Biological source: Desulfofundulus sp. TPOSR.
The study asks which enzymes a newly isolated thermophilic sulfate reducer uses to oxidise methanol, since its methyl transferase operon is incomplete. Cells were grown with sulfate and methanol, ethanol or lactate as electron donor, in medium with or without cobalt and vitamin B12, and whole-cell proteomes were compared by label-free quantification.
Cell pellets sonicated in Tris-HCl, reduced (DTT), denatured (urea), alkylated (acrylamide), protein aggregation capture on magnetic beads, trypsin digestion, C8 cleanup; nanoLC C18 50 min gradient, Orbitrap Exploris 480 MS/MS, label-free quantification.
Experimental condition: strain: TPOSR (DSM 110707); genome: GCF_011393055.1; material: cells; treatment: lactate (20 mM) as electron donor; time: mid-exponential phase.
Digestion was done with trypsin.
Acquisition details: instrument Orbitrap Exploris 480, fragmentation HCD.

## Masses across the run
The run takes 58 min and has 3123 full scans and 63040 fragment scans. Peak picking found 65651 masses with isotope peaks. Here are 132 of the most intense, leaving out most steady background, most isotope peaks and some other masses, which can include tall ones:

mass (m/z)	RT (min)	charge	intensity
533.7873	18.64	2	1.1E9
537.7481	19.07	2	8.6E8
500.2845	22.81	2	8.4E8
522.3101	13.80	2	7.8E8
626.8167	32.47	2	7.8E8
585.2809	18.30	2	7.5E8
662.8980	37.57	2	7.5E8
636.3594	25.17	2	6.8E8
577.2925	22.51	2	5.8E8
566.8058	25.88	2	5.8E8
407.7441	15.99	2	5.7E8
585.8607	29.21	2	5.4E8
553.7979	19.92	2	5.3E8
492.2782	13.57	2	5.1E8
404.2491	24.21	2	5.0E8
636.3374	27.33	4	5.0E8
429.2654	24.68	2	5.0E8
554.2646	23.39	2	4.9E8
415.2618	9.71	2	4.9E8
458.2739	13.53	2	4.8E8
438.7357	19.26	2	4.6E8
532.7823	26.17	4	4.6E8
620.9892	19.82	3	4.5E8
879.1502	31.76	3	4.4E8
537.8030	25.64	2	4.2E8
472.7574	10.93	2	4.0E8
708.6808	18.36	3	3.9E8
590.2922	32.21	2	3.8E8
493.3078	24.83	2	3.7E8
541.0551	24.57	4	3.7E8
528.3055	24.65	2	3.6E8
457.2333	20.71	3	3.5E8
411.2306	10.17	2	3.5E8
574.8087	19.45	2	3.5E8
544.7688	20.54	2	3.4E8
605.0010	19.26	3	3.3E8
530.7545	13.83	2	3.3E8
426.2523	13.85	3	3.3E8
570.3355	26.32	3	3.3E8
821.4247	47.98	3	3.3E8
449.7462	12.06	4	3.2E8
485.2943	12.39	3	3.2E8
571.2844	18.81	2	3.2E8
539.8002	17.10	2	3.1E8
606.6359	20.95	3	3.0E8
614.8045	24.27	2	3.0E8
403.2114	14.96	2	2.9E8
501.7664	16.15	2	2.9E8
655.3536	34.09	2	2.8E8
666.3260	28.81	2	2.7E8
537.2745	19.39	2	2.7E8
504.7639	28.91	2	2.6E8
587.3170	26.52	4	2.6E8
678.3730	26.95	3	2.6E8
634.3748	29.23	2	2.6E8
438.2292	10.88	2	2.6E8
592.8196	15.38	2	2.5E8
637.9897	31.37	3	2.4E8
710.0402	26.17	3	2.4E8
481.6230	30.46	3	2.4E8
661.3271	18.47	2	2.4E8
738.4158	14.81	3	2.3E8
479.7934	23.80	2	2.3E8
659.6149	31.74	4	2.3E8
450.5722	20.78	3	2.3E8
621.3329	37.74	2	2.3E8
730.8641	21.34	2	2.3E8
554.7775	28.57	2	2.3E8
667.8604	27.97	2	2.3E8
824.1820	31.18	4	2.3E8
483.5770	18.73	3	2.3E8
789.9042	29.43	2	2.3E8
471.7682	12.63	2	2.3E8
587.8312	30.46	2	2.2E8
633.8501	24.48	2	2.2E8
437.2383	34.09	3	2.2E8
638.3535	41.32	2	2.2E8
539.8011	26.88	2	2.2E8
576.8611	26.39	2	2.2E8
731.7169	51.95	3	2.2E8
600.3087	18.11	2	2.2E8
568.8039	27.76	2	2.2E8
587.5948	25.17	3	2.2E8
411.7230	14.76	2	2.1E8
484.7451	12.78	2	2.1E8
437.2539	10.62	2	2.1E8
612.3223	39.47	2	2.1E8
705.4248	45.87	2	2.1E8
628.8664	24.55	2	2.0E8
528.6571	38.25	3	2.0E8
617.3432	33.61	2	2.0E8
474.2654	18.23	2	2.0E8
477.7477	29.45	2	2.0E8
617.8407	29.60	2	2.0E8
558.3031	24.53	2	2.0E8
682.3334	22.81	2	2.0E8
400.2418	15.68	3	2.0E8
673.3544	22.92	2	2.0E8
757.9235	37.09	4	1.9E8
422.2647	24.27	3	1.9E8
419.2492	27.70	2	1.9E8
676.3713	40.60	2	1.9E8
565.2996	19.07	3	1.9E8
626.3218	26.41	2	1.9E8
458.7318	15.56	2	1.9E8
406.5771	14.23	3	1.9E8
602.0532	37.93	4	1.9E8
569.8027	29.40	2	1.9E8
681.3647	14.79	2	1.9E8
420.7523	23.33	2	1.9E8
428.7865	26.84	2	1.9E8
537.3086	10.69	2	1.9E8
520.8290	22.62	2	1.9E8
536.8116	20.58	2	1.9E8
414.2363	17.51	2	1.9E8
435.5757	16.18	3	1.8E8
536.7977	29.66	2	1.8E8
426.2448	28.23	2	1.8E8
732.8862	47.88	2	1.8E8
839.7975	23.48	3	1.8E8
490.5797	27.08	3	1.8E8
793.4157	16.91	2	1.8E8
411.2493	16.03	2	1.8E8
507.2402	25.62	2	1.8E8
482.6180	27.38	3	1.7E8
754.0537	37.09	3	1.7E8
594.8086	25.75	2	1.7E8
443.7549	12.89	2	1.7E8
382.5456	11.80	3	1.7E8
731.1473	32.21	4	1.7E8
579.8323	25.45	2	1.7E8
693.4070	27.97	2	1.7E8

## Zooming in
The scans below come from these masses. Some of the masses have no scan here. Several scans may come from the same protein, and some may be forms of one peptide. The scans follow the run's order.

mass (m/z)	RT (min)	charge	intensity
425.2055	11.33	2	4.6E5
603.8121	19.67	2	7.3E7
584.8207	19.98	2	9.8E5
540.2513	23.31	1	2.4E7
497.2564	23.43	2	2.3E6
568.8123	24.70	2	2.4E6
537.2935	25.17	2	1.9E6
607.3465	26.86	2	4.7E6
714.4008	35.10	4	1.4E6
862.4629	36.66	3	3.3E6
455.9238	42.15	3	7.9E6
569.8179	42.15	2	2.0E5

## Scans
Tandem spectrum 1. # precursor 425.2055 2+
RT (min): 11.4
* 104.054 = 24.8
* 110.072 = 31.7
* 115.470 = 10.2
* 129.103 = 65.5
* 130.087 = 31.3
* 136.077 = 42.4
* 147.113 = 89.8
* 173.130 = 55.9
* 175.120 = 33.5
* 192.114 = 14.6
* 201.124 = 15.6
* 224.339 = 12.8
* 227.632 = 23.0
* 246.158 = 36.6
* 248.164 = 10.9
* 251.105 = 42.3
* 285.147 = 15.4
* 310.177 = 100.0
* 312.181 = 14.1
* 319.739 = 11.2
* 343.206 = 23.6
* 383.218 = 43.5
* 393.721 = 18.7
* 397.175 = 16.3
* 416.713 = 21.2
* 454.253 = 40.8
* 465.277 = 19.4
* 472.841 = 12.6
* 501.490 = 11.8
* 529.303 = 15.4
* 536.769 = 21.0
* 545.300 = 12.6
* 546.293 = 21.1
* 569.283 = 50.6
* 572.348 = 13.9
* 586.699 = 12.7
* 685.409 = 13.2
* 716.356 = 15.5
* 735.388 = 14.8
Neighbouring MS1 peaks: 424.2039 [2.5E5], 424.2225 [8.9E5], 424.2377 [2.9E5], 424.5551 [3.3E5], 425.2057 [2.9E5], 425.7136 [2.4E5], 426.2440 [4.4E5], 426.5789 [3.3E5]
Shortlist: not identified

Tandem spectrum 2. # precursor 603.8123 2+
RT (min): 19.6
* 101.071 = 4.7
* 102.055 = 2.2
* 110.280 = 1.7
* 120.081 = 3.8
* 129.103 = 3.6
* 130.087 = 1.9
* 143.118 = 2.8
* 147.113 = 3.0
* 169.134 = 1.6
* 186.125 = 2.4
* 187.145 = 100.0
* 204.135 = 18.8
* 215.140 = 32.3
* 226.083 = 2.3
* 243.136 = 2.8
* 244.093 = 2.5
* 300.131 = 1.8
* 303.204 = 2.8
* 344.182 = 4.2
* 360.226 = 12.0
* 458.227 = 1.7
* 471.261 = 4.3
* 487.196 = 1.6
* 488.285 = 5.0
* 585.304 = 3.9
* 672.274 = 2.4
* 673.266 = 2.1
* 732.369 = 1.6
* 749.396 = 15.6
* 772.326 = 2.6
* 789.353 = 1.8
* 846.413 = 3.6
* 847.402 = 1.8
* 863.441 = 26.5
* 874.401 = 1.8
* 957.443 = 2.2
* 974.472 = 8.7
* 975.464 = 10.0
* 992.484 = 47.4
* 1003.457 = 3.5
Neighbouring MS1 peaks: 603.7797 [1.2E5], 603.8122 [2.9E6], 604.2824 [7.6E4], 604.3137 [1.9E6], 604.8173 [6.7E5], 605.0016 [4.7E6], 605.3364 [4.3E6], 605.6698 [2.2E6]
Shortlist:
1) TLENFNQGVGK (confidence 99%)
Fragment ions: 147.113 is y1, 204.135 is y2, 303.204 is y3, 360.226 is y4, 488.285 is y5, 749.396 is y7, 863.441 is y8, 992.484 is y9, 215.140 is b2, 344.182 is b3, 458.227 is b4, 847.402 is b7, 129.103 is y1-H2O, 130.087 is y1-NH3, 186.125 is y2-H2O, 471.261 is y5-NH3, 585.304 is y6-NH3, 732.369 is y7-NH3, 846.413 is y8-NH3, 974.472 is y9-H2O, 975.464 is y9-NH3, 187.145 is a2, 226.083 is internal EN-H2O, 243.136 is internal LE, 244.093 is internal EN, 300.131 is internal NQG, 101.071 is immonium Q, 102.055 is immonium E, 120.081 is immonium F

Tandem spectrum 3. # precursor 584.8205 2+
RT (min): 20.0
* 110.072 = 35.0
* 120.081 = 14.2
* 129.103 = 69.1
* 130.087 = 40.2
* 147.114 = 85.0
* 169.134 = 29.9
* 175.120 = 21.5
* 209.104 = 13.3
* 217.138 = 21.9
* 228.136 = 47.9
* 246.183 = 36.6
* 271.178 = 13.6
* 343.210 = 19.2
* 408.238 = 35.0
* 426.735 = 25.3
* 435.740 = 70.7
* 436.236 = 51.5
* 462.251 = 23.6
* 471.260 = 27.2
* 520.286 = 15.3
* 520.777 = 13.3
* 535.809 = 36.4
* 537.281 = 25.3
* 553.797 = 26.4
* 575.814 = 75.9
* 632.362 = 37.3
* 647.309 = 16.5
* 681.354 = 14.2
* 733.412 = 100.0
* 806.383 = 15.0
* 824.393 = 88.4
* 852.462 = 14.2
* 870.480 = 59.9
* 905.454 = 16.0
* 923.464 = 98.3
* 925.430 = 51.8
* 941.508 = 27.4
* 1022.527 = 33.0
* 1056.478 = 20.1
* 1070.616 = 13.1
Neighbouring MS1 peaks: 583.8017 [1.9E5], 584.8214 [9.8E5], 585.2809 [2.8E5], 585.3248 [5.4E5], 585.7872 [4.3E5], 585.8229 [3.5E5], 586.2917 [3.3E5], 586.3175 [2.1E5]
Shortlist:
1) GGLAHTTGEVVK (confidence 99%)
Fragment ions: 147.114 is y1, 246.183 is y2, 632.362 is y6, 733.412 is y7, 870.480 is y8, 435.740 is y8^2, 941.508 is y9, 471.260 is y9^2, 228.136 is b3, 436.236 is b5, 537.281 is b6, 824.393 is b9, 923.464 is b10, 1022.527 is b11, 129.103 is y1-H2O, 130.087 is y1-NH3, 852.462 is y8-H2O, 426.735 is y8-H2O^2, 462.251 is y9-H2O^2, 806.383 is b9-H2O, 905.454 is b10-H2O, 408.238 is a5, 575.814 is prec-H2O^2, 209.104 is internal AH, 110.072 is immonium H

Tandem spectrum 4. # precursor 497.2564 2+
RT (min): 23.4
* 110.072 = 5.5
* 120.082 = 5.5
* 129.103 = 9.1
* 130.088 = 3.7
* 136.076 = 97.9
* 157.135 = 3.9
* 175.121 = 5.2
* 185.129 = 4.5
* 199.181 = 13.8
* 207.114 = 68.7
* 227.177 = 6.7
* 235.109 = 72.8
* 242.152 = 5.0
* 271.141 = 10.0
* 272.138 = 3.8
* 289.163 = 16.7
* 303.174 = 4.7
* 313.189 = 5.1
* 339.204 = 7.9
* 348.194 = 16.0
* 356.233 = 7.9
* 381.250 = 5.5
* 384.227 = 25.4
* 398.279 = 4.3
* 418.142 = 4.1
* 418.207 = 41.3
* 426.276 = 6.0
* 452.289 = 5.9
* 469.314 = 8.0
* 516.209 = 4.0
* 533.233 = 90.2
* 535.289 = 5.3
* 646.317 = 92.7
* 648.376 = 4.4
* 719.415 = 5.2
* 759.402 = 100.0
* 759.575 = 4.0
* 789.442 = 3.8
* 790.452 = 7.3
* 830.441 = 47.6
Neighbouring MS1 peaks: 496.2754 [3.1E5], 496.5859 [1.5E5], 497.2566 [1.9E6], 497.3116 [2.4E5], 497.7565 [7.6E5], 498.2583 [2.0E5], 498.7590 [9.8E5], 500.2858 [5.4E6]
Shortlist:
1) YALLDEGGR (confidence 99%)
Fragment ions: 175.121 is y1, 289.163 is y3, 418.207 is y4, 533.233 is y5, 646.317 is y6, 759.402 is y7, 830.441 is y8, 235.109 is b2, 348.194 is b3, 272.138 is y3-NH3, 516.209 is y5-NH3, 207.114 is a2, 157.135 is internal AL-CO, 185.129 is internal AL, 199.181 is internal LL-CO, 227.177 is internal LL, 136.076 is immonium Y

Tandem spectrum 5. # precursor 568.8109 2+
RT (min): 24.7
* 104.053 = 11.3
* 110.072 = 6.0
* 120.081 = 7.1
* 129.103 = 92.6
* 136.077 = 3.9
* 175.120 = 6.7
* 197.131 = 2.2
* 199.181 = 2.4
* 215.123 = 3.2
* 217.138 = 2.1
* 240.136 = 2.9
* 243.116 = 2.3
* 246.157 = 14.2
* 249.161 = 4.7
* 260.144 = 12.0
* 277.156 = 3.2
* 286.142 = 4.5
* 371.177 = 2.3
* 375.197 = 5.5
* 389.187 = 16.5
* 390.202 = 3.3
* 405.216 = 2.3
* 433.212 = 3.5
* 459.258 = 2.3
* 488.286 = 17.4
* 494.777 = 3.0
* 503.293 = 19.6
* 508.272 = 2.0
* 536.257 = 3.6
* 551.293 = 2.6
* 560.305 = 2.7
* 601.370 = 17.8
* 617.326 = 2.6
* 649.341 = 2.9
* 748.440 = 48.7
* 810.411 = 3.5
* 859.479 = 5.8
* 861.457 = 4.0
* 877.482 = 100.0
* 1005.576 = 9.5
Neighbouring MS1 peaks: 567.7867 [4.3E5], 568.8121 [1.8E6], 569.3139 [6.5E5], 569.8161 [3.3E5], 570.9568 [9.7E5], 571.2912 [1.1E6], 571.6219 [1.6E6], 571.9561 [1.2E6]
Shortlist:
1) MKEFILEAR (confidence 99%)
Fragment ions: 175.120 is y1, 246.157 is y2, 375.197 is y3, 488.286 is y4, 601.370 is y5, 748.440 is y6, 877.482 is y7, 1005.576 is y8, 503.293 is y8^2, 260.144 is b2, 389.187 is b3, 536.257 is b4, 649.341 is b5, 859.479 is y7-H2O, 494.777 is y8-NH3^2, 243.116 is b2-NH3, 371.177 is b3-H2O, 560.305 is prec-NH3^2, 390.202 is internal EFI, 405.216 is internal KEF, 104.053 is immonium M, 120.081 is immonium F

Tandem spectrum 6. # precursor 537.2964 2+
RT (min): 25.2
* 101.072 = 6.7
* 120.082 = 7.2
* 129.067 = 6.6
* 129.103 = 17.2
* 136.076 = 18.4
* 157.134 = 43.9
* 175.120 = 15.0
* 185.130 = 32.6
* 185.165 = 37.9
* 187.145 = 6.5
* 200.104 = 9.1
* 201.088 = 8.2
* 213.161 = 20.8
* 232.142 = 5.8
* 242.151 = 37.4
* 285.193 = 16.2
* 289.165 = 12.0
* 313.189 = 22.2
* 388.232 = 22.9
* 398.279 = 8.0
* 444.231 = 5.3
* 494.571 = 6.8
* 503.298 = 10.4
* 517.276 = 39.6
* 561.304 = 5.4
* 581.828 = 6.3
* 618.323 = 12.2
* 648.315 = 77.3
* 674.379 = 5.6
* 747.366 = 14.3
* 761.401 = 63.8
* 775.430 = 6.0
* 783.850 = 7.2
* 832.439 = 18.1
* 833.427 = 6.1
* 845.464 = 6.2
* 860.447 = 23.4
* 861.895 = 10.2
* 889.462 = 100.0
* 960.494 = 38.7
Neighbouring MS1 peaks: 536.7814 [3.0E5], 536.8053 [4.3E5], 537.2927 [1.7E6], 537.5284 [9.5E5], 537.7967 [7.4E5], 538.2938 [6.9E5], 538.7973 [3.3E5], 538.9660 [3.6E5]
Shortlist:
1) LAGALMEVGGR (confidence 99%)
Fragment ions: 175.120 is y1, 232.142 is y2, 289.165 is y3, 388.232 is y4, 517.276 is y5, 648.315 is y6, 761.401 is y7, 832.439 is y8, 889.462 is y9, 960.494 is y10, 185.130 is b2, 242.151 is b3, 313.189 is b4, 157.134 is a2, 285.193 is a4, 101.072 is internal AG-CO, 129.067 is internal AG, 200.104 is internal AGA

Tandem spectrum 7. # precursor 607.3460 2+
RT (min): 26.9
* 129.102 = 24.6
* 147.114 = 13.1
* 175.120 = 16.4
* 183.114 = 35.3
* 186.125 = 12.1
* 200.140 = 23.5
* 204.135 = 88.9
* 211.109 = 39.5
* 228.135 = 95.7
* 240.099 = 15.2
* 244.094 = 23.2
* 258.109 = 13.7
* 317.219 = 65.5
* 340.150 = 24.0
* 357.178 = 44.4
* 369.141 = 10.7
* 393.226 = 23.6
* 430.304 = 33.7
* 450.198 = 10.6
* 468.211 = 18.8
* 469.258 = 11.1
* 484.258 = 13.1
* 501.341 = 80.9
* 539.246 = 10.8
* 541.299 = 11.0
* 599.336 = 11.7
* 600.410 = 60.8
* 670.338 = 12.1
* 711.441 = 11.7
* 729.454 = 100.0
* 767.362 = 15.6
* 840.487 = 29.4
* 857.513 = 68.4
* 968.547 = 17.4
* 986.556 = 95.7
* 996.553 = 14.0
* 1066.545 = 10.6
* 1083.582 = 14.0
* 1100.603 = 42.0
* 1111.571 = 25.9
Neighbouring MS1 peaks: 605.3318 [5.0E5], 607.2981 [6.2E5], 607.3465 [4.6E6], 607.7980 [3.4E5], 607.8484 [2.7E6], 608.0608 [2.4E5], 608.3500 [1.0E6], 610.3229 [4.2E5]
Shortlist:
1) LNEQEVALLGK (confidence 99%)
Fragment ions: 147.114 is y1, 204.135 is y2, 317.219 is y3, 430.304 is y4, 501.341 is y5, 600.410 is y6, 729.454 is y7, 857.513 is y8, 986.556 is y9, 1100.603 is y10, 228.135 is b2, 357.178 is b3, 129.102 is y1-H2O, 186.125 is y2-H2O, 711.441 is y7-H2O, 840.487 is y8-NH3, 968.547 is y9-H2O, 1083.582 is y10-NH3, 211.109 is b2-NH3, 340.150 is b3-NH3, 468.211 is b4-NH3, 767.362 is b7-NH3, 200.140 is a2, 240.099 is internal EQ-H2O, 244.094 is internal NE, 258.109 is internal EQ

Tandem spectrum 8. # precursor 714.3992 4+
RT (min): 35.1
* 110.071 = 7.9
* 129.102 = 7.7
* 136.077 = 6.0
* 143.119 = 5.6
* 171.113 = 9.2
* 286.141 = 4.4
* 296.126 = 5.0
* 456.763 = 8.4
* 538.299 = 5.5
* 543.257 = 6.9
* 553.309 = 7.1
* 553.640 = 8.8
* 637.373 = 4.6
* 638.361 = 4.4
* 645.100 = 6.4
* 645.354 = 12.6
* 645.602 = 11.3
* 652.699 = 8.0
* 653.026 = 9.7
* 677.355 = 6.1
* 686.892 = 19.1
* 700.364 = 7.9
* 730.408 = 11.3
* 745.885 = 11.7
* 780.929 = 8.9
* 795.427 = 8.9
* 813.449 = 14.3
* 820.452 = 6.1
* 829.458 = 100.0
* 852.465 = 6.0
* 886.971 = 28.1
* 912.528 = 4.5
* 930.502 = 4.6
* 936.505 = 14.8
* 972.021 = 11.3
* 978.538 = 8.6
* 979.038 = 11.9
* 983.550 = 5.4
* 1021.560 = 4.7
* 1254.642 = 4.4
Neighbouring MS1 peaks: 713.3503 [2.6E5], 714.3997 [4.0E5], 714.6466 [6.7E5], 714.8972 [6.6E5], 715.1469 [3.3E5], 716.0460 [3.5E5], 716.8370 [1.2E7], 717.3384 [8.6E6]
Shortlist:
1) QKGETVGIVAVDPTSPFTGGALLGDRIR (confidence 90%)
Fragment ions: 638.361 is y12^2, 686.892 is y13^2, 730.408 is y14^2, 780.929 is y15^2, 829.458 is y16^2, 553.309 is y16^3, 886.971 is y17^2, 936.505 is y18^2, 972.021 is y19^2, 1021.560 is y20^2, 700.364 is b7, 813.449 is b8, 912.528 is b9, 456.763 is b9^2, 983.550 is b10, 820.452 is y16-H2O^2, 143.119 is internal GI-CO, 171.113 is internal GI, 286.141 is internal AVD, 553.640 is y16^3 iso1

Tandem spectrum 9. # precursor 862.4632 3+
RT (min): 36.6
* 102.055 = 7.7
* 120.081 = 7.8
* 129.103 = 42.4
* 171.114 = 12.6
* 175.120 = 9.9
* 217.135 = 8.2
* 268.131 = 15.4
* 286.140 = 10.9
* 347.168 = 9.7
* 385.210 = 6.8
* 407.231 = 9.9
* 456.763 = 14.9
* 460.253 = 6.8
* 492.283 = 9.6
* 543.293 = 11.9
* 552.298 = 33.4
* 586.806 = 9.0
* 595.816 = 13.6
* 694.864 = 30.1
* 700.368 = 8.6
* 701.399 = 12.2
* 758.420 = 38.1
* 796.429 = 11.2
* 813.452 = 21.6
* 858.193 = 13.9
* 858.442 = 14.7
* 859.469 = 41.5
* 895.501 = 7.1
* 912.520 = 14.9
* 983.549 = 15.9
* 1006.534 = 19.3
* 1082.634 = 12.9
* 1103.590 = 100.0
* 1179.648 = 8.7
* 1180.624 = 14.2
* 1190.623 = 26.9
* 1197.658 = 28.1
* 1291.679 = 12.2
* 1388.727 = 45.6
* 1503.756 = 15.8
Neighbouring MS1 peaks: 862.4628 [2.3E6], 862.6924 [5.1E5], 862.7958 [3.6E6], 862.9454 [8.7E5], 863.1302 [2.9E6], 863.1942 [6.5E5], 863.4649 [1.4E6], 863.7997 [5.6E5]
Relative to scan 8, the neutral mass is about 269.20 Da lighter. The peaks in common include scan 8's b7, b8, b9, b9^2 and b10. Moved by the same mass, divided by the ion's charge: that scan's y13^2 to 552.298 (y11^2 here), y14^2 to 595.816 (y12^2 here), y16^2 to 694.864 (y14^2 here).
Shortlist:
1) QKGETVGIVAVDPTSPFTGGALLGDR (confidence 99%)
Fragment ions: 175.120 is y1, 347.168 is y3, 460.253 is y4, 701.399 is y7, 758.420 is y8, 859.469 is y9, 1006.534 is y10, 1103.590 is y11, 552.298 is y11^2, 1190.623 is y12, 595.816 is y12^2, 1291.679 is y13, 1388.727 is y14, 694.864 is y14^2, 1503.756 is y15, 700.368 is b7, 813.452 is b8, 407.231 is b8^2, 912.520 is b9, 456.763 is b9^2, 983.549 is b10, 492.283 is b10^2, 1082.634 is b11, 1197.658 is b12, 543.293 is y11-H2O^2, 586.806 is y12-H2O^2, 120.081 is b2-H2O^2, 796.429 is b8-NH3, 895.501 is b9-NH3, 1179.648 is b12-H2O, 1180.624 is b12-NH3, 171.114 is internal GI, 286.140 is internal AVD, 385.210 is internal VAVD, 102.055 is immonium E

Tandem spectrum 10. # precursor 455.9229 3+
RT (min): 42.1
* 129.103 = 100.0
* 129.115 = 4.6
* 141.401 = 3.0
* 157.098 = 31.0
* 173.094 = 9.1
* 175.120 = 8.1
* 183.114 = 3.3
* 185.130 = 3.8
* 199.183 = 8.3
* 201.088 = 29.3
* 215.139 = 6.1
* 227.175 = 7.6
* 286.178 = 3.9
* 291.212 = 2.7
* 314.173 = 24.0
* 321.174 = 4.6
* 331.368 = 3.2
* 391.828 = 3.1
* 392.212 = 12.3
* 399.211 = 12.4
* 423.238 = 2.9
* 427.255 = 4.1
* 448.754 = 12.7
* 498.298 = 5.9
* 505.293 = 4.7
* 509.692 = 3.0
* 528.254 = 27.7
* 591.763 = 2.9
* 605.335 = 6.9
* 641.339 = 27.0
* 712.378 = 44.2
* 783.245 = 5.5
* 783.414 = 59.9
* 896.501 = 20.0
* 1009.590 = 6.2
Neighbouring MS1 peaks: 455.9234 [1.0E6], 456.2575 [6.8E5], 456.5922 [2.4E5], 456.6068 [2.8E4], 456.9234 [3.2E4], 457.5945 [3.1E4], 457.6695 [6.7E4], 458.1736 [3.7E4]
Shortlist:
1) GVAELLAAIESHR (confidence 99%)
Fragment ions: 175.120 is y1, 399.211 is y3, 528.254 is y4, 641.339 is y5, 321.174 is y5^2, 712.378 is y6, 783.414 is y7, 392.212 is y7^2, 896.501 is y8, 448.754 is y8^2, 1009.590 is y9, 505.293 is y9^2, 605.335 is y11^2, 157.098 is b2, 129.103 is a2, 173.094 is internal AE-CO, 185.130 is internal LA, 199.183 is internal LL-CO, 201.088 is internal AE, 227.175 is internal LL, 314.173 is internal AEL, 427.255 is internal AELL, 129.115 is immonium R

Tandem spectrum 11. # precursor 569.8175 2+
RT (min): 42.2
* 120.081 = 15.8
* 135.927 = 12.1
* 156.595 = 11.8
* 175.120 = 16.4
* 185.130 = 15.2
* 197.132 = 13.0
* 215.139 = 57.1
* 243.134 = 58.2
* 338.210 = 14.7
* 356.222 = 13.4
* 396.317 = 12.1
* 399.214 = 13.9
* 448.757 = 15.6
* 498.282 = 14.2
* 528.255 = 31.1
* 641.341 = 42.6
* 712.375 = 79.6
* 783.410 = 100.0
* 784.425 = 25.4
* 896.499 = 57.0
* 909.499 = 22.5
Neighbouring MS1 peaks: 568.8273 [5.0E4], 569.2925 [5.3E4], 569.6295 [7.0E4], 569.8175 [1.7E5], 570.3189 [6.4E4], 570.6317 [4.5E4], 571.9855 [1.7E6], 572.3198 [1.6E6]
Compared with scan 10, the neutral mass is about 227.13 Da lighter. The two peak together, so the shorter may have broken off the longer in the ion source. Shared peaks include scan 10's y1, y3, y4, y5, y6, y7, y8 and y8^2.
Shortlist:
1) ELLAAIESHR (confidence 99%)
Fragment ions: 175.120 is y1, 399.214 is y3, 528.255 is y4, 641.341 is y5, 712.375 is y6, 783.410 is y7, 896.499 is y8, 448.757 is y8^2, 243.134 is b2, 356.222 is b3, 338.210 is b3-H2O, 215.139 is a2, 185.130 is internal LA

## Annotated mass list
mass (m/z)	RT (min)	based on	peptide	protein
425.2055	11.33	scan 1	unassigned	-
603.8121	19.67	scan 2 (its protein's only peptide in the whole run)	TLENFNQGVGK	Alkylhydroperoxidase AhpD family core domain-containing protein (A0A1M6INU3) (rests on one peptide)
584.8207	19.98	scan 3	GGLAHTTGEVVK	LAO/AO transport system kinase (A0A1M6DIX7)
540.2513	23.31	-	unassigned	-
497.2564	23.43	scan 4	YALLDEGGR	Uncharacterized protein (A0A1M6DJU8)
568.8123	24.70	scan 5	MKEFILEAR	ABC transporter ATP-binding protein (A0A1M6E5T2)
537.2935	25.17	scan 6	LAGALMEVGGR	Polysaccharide pyruvyl transferase CsaB (A0A1M6I1L0)
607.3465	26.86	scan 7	LNEQEVALLGK	Uncharacterized protein (A0A1M6DJU8)
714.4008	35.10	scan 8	QKGETVGIVAVDPTSPFTGGALLGDRIR	LAO/AO transport system kinase (A0A1M6DIX7)
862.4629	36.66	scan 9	QKGETVGIVAVDPTSPFTGGALLGDR	LAO/AO transport system kinase (A0A1M6DIX7)
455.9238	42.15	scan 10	GVAELLAAIESHR	LAO/AO transport system kinase (A0A1M6DIX7)
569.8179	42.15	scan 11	ELLAAIESHR	LAO/AO transport system kinase (A0A1M6DIX7)

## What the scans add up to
- Scans 3, 8, 9, 10 and 11: 5 peptides of LAO/AO transport system kinase (SAMN02745219_00931, A0A1M6DIX7, Desulfofundulus thermosubterraneus). These scans cover residues 134-161, 183-194 and 295-307 of its 398 residues.
- Scans 4 and 7: 2 peptides of Uncharacterized protein (SAMN02745219_00943, A0A1M6DJU8, Desulfofundulus thermosubterraneus). These scans cover residues 15-25 and 57-65 of its 143 residues.